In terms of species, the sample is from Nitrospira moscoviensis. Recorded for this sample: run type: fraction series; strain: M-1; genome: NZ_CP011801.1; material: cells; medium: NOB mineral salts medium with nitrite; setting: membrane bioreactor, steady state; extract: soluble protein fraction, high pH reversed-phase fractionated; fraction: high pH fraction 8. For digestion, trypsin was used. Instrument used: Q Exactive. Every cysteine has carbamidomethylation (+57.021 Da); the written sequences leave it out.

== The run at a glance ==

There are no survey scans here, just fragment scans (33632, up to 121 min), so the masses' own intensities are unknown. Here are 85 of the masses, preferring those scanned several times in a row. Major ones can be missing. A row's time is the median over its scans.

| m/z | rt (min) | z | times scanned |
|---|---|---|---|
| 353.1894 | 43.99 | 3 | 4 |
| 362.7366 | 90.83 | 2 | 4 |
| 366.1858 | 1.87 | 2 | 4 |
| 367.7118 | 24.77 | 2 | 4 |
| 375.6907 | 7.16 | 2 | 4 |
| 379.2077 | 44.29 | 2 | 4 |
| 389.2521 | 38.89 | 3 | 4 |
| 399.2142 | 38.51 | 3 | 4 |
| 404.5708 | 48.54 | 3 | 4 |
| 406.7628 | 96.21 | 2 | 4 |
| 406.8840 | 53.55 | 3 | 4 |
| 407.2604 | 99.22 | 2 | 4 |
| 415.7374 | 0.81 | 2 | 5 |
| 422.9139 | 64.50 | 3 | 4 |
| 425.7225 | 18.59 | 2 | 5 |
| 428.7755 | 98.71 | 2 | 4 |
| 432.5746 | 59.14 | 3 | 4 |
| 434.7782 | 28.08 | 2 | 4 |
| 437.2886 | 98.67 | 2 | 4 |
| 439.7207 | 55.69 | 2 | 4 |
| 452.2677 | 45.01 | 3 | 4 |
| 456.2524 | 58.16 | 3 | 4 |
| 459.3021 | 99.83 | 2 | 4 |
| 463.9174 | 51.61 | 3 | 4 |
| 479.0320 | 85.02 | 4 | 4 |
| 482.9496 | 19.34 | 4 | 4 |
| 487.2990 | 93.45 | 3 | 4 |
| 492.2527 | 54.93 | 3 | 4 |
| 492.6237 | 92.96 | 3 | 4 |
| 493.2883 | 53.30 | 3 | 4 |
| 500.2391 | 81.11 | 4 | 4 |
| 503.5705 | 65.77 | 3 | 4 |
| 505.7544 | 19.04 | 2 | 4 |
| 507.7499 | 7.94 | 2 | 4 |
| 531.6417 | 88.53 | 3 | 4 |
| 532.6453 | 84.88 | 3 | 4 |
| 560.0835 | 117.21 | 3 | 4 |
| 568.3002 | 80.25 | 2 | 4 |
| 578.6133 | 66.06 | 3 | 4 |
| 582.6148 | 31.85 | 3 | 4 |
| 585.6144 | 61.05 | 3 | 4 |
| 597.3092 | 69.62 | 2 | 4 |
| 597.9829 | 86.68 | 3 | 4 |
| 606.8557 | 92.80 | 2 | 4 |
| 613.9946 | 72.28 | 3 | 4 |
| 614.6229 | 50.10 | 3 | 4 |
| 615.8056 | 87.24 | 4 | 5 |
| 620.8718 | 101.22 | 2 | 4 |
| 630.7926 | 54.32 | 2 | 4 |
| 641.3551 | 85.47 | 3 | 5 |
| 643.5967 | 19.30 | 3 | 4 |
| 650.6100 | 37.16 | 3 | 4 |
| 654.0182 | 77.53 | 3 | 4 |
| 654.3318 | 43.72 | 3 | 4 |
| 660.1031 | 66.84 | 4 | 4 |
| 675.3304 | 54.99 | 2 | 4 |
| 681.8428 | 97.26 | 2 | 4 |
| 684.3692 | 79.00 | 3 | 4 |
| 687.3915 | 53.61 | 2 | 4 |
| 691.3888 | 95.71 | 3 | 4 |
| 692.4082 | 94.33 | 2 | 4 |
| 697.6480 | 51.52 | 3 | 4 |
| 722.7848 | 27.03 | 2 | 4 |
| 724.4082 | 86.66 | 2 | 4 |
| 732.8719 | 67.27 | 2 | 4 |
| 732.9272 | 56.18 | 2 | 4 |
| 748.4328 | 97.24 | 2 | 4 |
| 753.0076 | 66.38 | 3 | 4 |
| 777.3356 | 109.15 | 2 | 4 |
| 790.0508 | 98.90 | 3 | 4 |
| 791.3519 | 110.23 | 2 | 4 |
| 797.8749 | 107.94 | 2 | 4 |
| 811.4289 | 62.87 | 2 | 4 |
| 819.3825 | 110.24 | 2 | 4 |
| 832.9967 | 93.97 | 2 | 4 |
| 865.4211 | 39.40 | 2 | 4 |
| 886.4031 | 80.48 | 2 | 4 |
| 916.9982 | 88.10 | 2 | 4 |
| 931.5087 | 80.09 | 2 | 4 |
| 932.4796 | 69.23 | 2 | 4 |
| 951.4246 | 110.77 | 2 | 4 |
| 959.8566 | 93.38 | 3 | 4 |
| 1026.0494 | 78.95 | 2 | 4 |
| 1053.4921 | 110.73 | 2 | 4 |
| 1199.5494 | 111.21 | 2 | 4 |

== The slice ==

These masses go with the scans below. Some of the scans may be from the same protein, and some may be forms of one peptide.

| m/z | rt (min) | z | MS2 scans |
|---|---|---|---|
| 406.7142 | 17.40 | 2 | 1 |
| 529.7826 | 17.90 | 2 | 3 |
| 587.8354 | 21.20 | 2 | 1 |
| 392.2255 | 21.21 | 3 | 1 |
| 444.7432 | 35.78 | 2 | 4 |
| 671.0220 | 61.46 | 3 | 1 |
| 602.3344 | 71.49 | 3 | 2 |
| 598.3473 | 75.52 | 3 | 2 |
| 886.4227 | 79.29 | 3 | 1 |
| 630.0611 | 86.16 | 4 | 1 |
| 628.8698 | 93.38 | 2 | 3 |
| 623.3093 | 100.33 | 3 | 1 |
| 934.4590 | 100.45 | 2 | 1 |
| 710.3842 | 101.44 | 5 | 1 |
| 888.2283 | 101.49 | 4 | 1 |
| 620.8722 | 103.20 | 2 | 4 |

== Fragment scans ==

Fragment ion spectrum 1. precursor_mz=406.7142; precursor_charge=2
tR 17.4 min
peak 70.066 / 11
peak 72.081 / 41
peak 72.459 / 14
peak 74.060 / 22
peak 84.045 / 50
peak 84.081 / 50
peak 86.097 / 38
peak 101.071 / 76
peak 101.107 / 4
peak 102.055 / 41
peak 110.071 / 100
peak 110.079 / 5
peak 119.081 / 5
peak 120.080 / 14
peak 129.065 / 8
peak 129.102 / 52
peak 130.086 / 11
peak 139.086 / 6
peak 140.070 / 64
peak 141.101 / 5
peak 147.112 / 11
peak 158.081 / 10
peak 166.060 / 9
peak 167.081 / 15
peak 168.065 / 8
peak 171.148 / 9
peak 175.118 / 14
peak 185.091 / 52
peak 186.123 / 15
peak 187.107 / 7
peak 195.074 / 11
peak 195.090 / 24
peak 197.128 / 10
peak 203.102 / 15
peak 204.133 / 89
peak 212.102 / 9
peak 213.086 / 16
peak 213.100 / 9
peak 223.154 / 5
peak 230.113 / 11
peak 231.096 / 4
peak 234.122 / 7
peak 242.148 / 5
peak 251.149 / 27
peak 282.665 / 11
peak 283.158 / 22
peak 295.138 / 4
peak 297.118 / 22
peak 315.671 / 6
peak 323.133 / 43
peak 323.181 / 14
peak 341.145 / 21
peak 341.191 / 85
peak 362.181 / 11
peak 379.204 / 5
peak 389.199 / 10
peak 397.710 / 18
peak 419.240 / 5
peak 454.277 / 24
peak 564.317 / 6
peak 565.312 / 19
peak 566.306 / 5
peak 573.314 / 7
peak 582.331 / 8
Candidates:
1. ETQIHGK [firm]
Assignments:
147.11: y1
204.13: y2
341.19: y3
454.28: y4
582.33: y5
231.10: b2
129.10: y1-H2O
130.09: y1-NH3
186.12: y2-H2O
187.11: y2-NH3
323.18: y3-H2O
565.31: y5-NH3
283.16: y5-NH3^2
213.09: b2-H2O
341.15: b3-H2O
102.06: a1
203.10: a2
397.71: precursor-H2O^2
379.20: internal-QIH
74.06: imm. T
84.05: imm. E-H2O
84.08: imm. K-NH3
86.10: imm. L/I
101.07: imm. Q
101.11: imm. K
110.07: imm. H

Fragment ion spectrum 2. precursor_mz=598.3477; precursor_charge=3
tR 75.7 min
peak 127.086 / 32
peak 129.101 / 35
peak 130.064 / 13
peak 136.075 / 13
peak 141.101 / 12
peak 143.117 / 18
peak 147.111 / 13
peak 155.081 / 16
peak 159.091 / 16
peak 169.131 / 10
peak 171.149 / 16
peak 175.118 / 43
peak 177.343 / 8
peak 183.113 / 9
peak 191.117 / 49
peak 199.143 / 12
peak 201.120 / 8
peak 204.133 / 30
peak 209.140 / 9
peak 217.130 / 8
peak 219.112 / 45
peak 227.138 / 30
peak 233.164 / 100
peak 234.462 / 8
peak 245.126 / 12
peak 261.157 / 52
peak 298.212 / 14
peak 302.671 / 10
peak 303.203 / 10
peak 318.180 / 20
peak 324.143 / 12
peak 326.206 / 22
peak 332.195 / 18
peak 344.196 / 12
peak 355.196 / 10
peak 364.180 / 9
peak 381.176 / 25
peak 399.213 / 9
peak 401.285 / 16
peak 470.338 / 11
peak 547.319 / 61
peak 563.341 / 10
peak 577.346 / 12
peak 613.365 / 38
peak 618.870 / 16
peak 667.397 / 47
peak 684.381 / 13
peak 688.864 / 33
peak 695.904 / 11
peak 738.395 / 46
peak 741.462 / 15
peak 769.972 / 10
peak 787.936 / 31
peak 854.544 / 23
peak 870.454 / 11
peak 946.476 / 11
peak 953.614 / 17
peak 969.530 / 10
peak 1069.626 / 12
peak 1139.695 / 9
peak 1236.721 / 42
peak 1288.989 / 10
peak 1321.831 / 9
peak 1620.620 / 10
Candidates:
1. LFAAGPPADVLKPDILR [firm]
Assignments:
175.12: y1
401.29: y3
613.37: y5
741.46: y6
854.54: y7
953.61: y8
1139.70: y10
1236.72: y11
618.87: y11^2
667.40: y12^2
695.90: y13^2
261.16: b2
332.20: b3
233.16: a2
381.18: internal-PPAD

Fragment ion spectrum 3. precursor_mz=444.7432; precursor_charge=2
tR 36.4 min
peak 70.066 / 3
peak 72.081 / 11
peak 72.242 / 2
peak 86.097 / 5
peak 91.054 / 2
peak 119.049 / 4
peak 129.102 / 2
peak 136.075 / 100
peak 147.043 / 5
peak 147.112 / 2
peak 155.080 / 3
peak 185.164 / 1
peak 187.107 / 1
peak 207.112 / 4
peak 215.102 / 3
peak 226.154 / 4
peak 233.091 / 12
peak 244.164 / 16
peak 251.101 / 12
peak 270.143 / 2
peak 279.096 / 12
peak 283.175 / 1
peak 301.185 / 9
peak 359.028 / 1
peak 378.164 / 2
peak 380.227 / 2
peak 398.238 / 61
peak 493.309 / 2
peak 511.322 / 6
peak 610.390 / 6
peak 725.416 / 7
Candidates:
1. YDVIPGPK [firm]
Assignments:
147.11: y1
244.16: y2
301.19: y3
398.24: y4
511.32: y5
610.39: y6
725.42: y7
279.10: b2
378.16: b3
129.10: y1-H2O
226.15: y2-H2O
283.18: y3-H2O
380.23: y4-H2O
251.10: a2
155.08: internal-PG
187.11: internal-DV-CO
215.10: internal-DV
70.07: imm. P
72.08: imm. V
86.10: imm. L/I
136.08: imm. Y

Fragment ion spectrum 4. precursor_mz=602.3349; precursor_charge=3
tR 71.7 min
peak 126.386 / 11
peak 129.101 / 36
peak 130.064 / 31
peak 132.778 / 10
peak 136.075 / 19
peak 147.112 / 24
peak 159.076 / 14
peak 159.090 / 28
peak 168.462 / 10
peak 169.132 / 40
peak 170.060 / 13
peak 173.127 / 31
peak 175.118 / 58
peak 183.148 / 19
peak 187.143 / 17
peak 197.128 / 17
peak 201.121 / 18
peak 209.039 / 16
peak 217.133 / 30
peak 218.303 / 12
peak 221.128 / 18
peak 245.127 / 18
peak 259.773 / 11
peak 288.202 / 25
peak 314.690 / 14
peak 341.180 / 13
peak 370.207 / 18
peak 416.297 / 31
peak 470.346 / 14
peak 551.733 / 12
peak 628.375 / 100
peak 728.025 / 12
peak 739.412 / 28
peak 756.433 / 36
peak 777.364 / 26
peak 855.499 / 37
Candidates:
1. FPVTFSGTLVQPDKLR [good]
Assignments:
175.12: y1
288.20: y2
416.30: y3
628.38: y5
314.69: y5^2
756.43: y6
855.50: y7
245.13: b2
739.41: y6-NH3
370.21: y6-NH3^2
217.13: a2
159.08: internal-GT
169.13: internal-PV-CO
173.13: internal-VT-CO
197.13: internal-PV
201.12: internal-VT
341.18: internal-PDK

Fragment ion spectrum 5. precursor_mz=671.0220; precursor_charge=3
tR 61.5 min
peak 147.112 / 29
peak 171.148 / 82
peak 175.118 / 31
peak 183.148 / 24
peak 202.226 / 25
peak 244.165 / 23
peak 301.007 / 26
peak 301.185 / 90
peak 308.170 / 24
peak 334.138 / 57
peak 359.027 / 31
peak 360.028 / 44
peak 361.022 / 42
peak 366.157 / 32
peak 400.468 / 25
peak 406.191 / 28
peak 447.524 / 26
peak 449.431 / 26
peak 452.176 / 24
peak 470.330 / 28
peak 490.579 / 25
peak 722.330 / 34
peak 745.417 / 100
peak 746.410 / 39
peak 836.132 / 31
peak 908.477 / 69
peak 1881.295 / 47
Candidates: not identified

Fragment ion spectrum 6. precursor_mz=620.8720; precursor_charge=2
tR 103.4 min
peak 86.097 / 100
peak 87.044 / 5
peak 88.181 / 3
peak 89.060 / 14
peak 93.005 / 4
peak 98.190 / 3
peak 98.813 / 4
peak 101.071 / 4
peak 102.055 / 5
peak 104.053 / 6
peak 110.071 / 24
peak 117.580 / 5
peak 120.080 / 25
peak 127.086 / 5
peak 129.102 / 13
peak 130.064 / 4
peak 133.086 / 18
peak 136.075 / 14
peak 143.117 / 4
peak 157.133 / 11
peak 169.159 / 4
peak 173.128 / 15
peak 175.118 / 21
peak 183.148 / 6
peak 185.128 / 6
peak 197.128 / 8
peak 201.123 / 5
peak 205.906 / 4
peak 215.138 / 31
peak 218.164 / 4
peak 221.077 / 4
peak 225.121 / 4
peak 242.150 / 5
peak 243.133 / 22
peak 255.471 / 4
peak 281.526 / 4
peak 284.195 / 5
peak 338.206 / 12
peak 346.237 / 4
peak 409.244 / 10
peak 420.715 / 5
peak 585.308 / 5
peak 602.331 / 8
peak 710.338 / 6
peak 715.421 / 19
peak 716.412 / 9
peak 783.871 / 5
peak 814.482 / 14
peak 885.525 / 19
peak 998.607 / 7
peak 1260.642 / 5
Candidates:
1. ELLAVLQLWR [firm]
Assignments:
175.12: y1
602.33: y4
715.42: y5
814.48: y6
885.53: y7
998.61: y8
243.13: b2
585.31: y4-NH3
225.12: b2-H2O
338.21: b3-H2O
409.24: b4-H2O
102.06: a1
215.14: a2
157.13: internal-LA-CO
185.13: internal-LA
242.15: internal-LQ
284.20: internal-LAV
86.10: imm. L/I
101.07: imm. Q

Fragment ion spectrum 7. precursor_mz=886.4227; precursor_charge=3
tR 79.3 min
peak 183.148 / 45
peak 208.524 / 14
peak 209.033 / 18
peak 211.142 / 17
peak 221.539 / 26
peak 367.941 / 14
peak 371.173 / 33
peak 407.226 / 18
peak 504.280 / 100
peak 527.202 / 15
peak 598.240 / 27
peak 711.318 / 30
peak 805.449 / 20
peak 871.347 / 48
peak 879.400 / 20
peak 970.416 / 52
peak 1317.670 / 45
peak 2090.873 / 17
Candidates:
1. CTHQAICVPICPTGAWLSTPPYK [good]
Assignments:
407.23: y3
504.28: y4
805.45: y7
1317.67: y12
527.20: b4
598.24: b5
711.32: b6
871.35: b7
970.42: b8
183.15: internal-PI-CO
211.14: internal-PI
371.17: internal-PIC

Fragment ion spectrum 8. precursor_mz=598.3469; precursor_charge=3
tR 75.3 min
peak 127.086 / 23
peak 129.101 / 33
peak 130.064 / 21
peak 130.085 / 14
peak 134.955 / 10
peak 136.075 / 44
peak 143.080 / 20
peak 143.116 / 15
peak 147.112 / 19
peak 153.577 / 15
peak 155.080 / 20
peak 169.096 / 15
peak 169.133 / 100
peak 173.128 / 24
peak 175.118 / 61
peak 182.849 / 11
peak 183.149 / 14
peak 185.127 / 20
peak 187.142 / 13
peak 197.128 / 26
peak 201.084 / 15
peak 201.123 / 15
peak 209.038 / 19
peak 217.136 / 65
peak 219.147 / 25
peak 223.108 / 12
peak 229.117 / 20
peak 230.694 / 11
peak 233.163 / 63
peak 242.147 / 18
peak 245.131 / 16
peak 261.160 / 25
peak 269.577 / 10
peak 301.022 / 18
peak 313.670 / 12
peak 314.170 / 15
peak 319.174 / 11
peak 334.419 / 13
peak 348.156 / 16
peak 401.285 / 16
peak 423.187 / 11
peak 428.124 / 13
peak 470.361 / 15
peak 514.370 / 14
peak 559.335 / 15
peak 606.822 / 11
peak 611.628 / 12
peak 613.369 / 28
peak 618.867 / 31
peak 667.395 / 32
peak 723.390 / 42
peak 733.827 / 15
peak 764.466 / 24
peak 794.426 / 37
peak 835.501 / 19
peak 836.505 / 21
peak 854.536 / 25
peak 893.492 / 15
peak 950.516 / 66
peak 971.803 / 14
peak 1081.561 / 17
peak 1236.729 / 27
The same precursor as scan 2 and at about the same time. Recurring here: scan 2's b2, y1, y3, y5, y7, y11, y11^2 and y12^2.
Candidates:
1. LFAAGPPADVLKPDILR [good]
Assignments:
175.12: y1
401.29: y3
613.37: y5
854.54: y7
1236.73: y11
618.87: y11^2
667.40: y12^2
261.16: b2
233.16: a2

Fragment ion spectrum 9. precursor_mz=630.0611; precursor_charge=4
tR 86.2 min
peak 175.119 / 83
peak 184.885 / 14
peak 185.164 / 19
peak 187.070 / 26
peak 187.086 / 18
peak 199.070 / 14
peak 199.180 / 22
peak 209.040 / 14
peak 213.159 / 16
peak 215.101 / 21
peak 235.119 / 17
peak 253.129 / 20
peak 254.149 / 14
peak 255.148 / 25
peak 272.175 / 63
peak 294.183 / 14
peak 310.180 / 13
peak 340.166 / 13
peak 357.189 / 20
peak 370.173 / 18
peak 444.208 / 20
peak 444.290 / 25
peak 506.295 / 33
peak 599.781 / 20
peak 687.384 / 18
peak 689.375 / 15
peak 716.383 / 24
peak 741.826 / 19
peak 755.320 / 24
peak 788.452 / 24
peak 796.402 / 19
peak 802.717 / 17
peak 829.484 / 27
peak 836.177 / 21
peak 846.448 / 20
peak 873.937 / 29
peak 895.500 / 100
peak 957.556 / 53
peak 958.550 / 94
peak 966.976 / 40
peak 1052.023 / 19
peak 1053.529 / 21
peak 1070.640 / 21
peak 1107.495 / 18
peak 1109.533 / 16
Candidates: no confident match

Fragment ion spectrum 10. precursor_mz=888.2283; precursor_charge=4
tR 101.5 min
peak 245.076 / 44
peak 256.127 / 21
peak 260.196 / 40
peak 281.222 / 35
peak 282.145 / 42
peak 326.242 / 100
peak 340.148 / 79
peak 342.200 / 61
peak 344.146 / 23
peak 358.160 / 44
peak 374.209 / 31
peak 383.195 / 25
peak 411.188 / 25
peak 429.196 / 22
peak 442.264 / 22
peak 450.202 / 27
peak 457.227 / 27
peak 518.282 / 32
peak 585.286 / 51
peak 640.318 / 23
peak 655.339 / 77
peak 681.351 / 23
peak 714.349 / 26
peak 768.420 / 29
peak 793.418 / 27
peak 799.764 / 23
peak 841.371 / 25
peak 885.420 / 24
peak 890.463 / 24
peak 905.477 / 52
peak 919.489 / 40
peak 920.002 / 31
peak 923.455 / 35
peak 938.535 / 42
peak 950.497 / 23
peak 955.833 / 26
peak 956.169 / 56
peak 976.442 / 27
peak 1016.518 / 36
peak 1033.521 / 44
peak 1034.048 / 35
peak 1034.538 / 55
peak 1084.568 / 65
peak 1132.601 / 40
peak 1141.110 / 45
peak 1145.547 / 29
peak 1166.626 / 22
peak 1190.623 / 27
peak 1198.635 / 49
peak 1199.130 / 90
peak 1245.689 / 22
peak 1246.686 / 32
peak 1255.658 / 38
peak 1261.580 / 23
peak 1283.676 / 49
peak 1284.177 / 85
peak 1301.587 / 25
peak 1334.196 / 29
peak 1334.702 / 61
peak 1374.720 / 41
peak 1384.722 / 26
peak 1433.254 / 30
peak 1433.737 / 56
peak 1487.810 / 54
Candidates:
1. VLILDEPTTGLDITTQHNVIELVQHLHEELK as its M+2 isotope [firm]
Assignments:
260.20: y2
518.28: y4
655.34: y5
768.42: y6
905.48: y7
1132.60: y9
1245.69: y10
1374.72: y11
1487.81: y12
919.49: y15^2
1034.05: y17^2
1084.57: y18^2
1141.11: y19^2
1198.64: y20^2
1283.68: y22^2
1334.20: y23^2
1384.72: y24^2
1433.25: y25^2
955.83: y25^3
326.24: b3
1016.52: y8-NH3
340.15: internal-LDE-H2O
342.20: internal-ILD
358.16: internal-LDE
429.20: internal-EPTT
585.29: internal-PTTGLD
956.17: y25^3 isotope
1199.13: y20^2 isotope
1246.69: y10 isotope
1284.18: y22^2 isotope
1334.70: y23^2 isotope

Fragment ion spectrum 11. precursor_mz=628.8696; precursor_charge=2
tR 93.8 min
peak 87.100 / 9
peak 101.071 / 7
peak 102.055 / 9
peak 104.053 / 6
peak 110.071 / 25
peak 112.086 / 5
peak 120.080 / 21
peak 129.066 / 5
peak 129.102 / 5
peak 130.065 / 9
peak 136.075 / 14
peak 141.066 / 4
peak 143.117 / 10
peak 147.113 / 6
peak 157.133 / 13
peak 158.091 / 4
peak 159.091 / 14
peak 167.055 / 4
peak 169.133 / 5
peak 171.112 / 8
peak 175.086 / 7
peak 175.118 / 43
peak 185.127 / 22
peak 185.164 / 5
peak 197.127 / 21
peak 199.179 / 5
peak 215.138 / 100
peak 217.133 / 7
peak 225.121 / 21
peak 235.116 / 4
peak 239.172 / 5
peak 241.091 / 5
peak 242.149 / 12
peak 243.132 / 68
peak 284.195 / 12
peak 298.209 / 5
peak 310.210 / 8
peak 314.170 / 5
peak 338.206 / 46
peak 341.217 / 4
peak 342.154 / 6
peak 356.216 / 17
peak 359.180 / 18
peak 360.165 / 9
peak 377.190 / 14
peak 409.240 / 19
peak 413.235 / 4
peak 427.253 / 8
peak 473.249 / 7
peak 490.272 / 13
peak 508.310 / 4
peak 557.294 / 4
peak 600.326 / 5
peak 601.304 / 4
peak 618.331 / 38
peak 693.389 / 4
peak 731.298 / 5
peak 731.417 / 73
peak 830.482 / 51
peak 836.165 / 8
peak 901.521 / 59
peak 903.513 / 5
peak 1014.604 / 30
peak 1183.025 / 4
Relative to scan 6, this peptide measures about 16.00 Da heavier. Shared peaks include scan 6's b2 and y1. Moved by the same mass: that scan's y4 to 618.33, y5 to 731.42, y6 to 830.48, y7 to 901.52, y8 to 1014.60.
Candidates:
1. ELLAVLQLW[+15.9949]R [good]
Assignments:
175.12: y1
377.19: y2
490.27: y3
618.33: y4
731.42: y5
830.48: y6
901.52: y7
1014.60: y8
243.13: b2
356.22: b3
427.25: b4
158.09: y1-NH3
359.18: y2-H2O
360.17: y2-NH3
473.25: y3-NH3
600.33: y4-H2O
601.30: y4-NH3
225.12: b2-H2O
338.21: b3-H2O
409.24: b4-H2O
508.31: b5-H2O
102.06: a1
215.14: a2
143.12: internal-AV-CO
157.13: internal-LA-CO
171.11: internal-AV
185.13: internal-LA
242.15: internal-LQ
284.20: internal-LAV
298.21: internal-LLA
341.22: internal-VLQ
101.07: imm. Q
112.09: imm. R-NH3
159.09: imm. W

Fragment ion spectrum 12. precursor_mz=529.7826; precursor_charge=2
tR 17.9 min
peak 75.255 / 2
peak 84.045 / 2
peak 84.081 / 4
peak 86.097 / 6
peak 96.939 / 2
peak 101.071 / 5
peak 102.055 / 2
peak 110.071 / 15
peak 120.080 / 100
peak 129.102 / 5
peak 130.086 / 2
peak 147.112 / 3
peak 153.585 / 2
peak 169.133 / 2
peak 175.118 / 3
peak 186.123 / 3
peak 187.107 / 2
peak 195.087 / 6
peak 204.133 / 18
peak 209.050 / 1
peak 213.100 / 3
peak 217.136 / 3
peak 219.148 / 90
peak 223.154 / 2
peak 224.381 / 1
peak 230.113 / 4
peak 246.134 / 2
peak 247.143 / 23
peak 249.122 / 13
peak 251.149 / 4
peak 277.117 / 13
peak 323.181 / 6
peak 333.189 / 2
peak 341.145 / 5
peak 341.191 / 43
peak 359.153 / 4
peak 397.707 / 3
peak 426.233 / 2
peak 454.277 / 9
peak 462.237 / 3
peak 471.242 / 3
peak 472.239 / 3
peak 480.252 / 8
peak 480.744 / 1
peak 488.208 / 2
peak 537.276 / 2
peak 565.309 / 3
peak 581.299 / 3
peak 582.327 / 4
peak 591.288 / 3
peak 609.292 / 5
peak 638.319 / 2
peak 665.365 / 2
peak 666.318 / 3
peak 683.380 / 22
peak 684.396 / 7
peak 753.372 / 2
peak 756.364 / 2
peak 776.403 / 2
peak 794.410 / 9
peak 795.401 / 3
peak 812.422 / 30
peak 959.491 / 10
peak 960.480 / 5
Against scan 1, this peptide measures about 246.14 Da heavier. Shared peaks include scan 1's y1, y2, y3, y4 and y5.
Candidates:
1. VFETQIHGK [firm]
Assignments:
147.11: y1
204.13: y2
341.19: y3
454.28: y4
582.33: y5
683.38: y6
812.42: y7
959.49: y8
480.25: y8^2
247.14: b2
129.10: y1-H2O
130.09: y1-NH3
186.12: y2-H2O
187.11: y2-NH3
323.18: y3-H2O
565.31: y5-NH3
665.37: y6-H2O
333.19: y6-H2O^2
794.41: y7-H2O
795.40: y7-NH3
397.71: y7-H2O^2
471.24: y8-H2O^2
219.15: a2
195.09: internal-HG
223.15: internal-IH-CO
230.11: internal-TQ
249.12: internal-FE-CO
251.15: internal-IH
277.12: internal-FE
341.15: internal-ETQ-H2O
359.15: internal-ETQ
472.24: internal-ETQI
84.05: imm. E-H2O
84.08: imm. K-NH3
86.10: imm. L/I
101.07: imm. Q
102.06: imm. E
110.07: imm. H
120.08: imm. F

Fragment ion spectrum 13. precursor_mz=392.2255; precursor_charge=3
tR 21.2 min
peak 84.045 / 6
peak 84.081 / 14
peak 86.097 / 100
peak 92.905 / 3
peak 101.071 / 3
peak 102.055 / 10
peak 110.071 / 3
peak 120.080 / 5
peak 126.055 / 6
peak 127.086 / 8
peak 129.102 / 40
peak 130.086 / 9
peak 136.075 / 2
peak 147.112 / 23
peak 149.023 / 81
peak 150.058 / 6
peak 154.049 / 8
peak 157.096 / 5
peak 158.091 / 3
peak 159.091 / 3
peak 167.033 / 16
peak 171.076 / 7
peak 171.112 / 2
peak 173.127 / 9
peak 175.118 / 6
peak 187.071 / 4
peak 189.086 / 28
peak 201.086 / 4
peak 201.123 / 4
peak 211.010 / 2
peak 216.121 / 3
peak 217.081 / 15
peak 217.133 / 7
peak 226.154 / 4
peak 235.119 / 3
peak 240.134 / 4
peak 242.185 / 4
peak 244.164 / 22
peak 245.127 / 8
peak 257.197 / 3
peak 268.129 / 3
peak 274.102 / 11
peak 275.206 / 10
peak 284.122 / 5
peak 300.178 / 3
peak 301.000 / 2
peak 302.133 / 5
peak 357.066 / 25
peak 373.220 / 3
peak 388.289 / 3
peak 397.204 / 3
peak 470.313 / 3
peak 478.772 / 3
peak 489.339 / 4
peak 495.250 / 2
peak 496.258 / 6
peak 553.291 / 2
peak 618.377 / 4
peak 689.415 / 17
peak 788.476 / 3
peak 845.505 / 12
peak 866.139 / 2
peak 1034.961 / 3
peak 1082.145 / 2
Candidates:
1. ISEGVAETIKK [firm]
Assignments:
147.11: y1
275.21: y2
388.29: y3
489.34: y4
618.38: y5
689.42: y6
788.48: y7
845.51: y8
201.12: b2
129.10: y1-H2O
130.09: y1-NH3
257.20: y2-H2O
478.77: y9-H2O^2
173.13: a2
274.10: internal-SEG
284.12: internal-AET-H2O
302.13: internal-AET
84.05: imm. E-H2O
84.08: imm. K-NH3
86.10: imm. L/I
102.06: imm. E

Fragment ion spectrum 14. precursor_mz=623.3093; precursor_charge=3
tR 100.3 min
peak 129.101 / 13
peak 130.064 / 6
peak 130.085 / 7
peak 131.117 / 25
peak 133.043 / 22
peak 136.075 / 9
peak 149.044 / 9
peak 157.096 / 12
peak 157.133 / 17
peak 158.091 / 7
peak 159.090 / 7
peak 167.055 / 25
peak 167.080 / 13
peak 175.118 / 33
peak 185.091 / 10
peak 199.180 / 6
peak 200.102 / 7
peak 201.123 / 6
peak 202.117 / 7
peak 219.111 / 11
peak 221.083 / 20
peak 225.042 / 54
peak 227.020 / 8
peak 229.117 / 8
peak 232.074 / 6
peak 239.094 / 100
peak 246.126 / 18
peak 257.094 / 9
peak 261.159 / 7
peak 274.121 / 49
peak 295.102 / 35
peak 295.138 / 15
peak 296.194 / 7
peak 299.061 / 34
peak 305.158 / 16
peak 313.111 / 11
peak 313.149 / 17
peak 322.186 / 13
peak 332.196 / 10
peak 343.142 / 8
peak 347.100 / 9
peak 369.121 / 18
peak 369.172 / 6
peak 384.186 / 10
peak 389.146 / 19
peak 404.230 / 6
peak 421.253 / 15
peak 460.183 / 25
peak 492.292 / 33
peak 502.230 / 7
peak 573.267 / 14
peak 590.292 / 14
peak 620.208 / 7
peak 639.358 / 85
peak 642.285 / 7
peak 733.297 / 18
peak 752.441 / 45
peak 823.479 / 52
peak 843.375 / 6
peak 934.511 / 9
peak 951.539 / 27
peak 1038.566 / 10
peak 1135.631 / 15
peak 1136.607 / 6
Candidates:
1. LCLDACPSQAIFAVFR [firm]
Assignments:
175.12: y1
322.19: y2
421.25: y3
492.29: y4
639.36: y5
752.44: y6
823.48: y7
951.54: y8
1038.57: y9
274.12: b2
502.23: b4
573.27: b5
733.30: b6
158.09: y1-NH3
305.16: y2-NH3
404.23: y3-NH3
934.51: y8-NH3
246.13: a2
157.10: internal-PS-CO
167.08: internal-PS-H2O
185.09: internal-PS
200.10: internal-QA
201.12: internal-LD-CO
219.11: internal-FA
229.12: internal-LD
232.07: internal-AC
261.16: internal-IF
295.14: internal-PSQ-H2O
313.15: internal-PSQ
332.20: internal-AIF
347.10: internal-DAC
384.19: internal-PSQA
389.15: internal-CLD
460.18: internal-CLDA
133.04: imm. C(cam)

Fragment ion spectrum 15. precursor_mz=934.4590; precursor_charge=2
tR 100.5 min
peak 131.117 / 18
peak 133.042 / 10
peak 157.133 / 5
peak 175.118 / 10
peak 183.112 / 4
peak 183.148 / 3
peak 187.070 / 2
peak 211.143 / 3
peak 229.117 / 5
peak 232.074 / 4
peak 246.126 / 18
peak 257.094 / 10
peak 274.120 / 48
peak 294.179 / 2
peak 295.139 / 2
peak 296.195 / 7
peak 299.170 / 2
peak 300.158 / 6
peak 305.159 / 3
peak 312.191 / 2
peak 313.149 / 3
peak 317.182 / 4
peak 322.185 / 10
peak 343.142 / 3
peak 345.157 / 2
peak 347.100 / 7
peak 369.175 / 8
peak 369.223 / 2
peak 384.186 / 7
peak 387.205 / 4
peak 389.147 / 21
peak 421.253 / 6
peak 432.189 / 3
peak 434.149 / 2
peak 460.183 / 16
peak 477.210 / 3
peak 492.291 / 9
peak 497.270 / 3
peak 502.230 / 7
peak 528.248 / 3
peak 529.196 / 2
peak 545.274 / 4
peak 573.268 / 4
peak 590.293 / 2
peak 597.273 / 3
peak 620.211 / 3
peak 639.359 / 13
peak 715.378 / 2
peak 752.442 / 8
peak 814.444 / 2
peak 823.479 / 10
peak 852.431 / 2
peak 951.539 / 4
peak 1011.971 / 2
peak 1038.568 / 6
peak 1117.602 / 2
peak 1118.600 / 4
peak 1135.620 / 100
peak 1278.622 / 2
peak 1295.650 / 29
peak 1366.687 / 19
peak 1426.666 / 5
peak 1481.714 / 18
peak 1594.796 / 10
The same neutral mass as scan 14, at another charge and at about the same time. Shared peaks include scan 14's y2, y3, y4, y5, y6, y7, y8 and y9.
Candidates:
1. LCLDACPSQAIFAVFR [firm]
Assignments:
175.12: y1
322.19: y2
421.25: y3
492.29: y4
639.36: y5
752.44: y6
823.48: y7
951.54: y8
1038.57: y9
1135.62: y10
1295.65: y11
1366.69: y12
1481.71: y13
1594.80: y14
274.12: b2
387.21: b3
502.23: b4
573.27: b5
305.16: y2-NH3
1117.60: y10-H2O
1118.60: y10-NH3
1278.62: y11-NH3
246.13: a2
545.27: a5
187.07: internal-DA
229.12: internal-LD
232.07: internal-AC
295.14: internal-PSQ-H2O
313.15: internal-PSQ
347.10: internal-DAC
384.19: internal-PSQA
389.15: internal-CLD
460.18: internal-CLDA
497.27: internal-PSQAI
133.04: imm. C(cam)

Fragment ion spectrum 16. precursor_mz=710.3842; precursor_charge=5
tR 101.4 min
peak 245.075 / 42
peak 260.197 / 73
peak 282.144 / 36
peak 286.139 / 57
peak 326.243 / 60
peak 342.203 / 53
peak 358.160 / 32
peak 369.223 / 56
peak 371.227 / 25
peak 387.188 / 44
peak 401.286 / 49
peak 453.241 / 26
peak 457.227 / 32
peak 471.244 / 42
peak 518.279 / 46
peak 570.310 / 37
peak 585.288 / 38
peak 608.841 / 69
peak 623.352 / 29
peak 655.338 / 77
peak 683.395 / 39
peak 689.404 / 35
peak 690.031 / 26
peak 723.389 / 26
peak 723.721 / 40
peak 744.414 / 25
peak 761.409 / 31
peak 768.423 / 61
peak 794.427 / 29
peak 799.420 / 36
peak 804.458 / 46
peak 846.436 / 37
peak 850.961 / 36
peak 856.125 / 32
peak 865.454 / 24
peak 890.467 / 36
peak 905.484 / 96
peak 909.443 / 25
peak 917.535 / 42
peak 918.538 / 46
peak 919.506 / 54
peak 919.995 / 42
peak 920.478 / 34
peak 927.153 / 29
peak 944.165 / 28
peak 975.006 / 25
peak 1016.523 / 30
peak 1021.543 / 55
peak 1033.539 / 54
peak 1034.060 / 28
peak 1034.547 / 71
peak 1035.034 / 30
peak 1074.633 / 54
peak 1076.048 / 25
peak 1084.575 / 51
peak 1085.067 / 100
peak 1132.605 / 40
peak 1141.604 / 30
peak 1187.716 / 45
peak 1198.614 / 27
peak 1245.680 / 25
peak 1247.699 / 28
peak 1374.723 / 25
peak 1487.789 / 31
Candidates:
1. VLILDEPTTGLDITTQHNVIELVQHLHEELK [firm]
Assignments:
260.20: y2
518.28: y4
655.34: y5
768.42: y6
905.48: y7
453.24: y7^2
1033.54: y8
1132.61: y9
1245.68: y10
623.35: y10^2
1374.72: y11
744.41: y12^2
850.96: y14^2
919.51: y15^2
1034.06: y17^2
1084.58: y18^2
723.39: y18^3
1198.61: y20^2
799.42: y20^3
856.13: y22^3
326.24: b3
683.40: b6
371.23: y3-H2O
1016.52: y8-NH3
975.01: y16-NH3^2
1076.05: y18-NH3^2
1021.54: b10-H2O
245.08: internal-DE
286.14: internal-GLD
342.20: internal-ILD
358.16: internal-LDE
387.19: internal-TGLD
471.24: internal-ILDE
585.29: internal-PTTGLD
723.72: y18^3 isotope

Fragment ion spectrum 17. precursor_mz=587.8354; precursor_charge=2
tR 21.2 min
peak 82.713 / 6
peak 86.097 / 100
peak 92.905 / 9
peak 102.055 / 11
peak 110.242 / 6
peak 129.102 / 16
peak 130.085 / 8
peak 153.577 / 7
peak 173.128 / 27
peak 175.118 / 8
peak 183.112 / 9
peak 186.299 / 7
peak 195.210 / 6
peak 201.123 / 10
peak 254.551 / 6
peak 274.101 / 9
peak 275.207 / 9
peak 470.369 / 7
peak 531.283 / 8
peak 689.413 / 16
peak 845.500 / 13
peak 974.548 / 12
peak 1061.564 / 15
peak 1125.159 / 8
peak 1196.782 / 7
Same neutral mass as scan 13, at another charge and at about the same time. Recurring here: that scan's b2, y2, y6 and y8.
Candidates:
1. ISEGVAETIKK [firm]
Assignments:
275.21: y2
689.41: y6
845.50: y8
974.55: y9
1061.56: y10
531.28: y10^2
201.12: b2
129.10: y1-H2O
130.09: y1-NH3
183.11: b2-H2O
173.13: a2
274.10: internal-SEG
86.10: imm. L/I
102.06: imm. E

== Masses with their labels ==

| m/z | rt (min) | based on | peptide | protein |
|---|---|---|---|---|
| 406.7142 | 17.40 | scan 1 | ETQIHGK | Putative Nitrite oxidoreductase, beta subunit (A0A0K2GJX9) |
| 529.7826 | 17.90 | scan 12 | VFETQIHGK | Putative Nitrite oxidoreductase, beta subunit (A0A0K2GJX9) |
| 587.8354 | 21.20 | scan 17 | ISEGVAETIKK | plsX |
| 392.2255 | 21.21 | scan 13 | ISEGVAETIKK | plsX |
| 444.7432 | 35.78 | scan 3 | YDVIPGPK | Putative Nitrite oxidoreductase, beta subunit (A0A0K2GJX9) |
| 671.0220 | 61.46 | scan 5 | unknown | - |
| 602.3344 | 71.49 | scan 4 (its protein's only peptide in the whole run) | FPVTFSGTLVQPDKLR | PilZ domain-containing protein (A0A0K2GCP4) (rests on one peptide) |
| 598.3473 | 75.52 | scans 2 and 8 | LFAAGPPADVLKPDILR | mntB |
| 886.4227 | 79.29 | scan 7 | CTHQAICVPICPTGAWLSTPPYK | 4Fe-4S ferredoxin-type domain-containing protein (A0A0K2G9B8) |
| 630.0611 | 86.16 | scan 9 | unknown | - |
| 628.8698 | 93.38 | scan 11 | ELLAVLQLW[+15.9949]R | Putative Nitrite oxidoreductase, beta subunit (A0A0K2GJX9) |
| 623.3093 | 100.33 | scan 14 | LCLDACPSQAIFAVFR | 4Fe-4S ferredoxin-type domain-containing protein (A0A0K2G9B8) |
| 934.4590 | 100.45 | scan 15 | LCLDACPSQAIFAVFR | 4Fe-4S ferredoxin-type domain-containing protein (A0A0K2G9B8) |
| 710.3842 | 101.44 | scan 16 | VLILDEPTTGLDITTQHNVIELVQHLHEELK | mntB |
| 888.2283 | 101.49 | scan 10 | VLILDEPTTGLDITTQHNVIELVQHLHEELK as its M+2 isotope | mntB |
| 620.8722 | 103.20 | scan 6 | ELLAVLQLWR | Putative Nitrite oxidoreductase, beta subunit (A0A0K2GJX9) |

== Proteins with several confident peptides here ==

- Scans 1, 3, 6, 11 and 12: 4 peptides of Putative Nitrite oxidoreductase, beta subunit (NITMOv2_4533, A0A0K2GJX9). These scans cover residues 356-365 and 374-390 of its 429 residues.
- Scans 2, 8, 10 and 16: 2 peptides of Manganese transport system, ATPase component (mntB, A0A0K2G809). These scans cover residues 167-197 and 224-240 of its 265 residues.
- Scans 7, 14 and 15: 2 peptides of 4Fe-4S ferredoxin-type domain-containing protein (NITMOv2_1135, A0A0K2G9B8). These scans cover residues 38-60 and 72-87 of its 98 residues.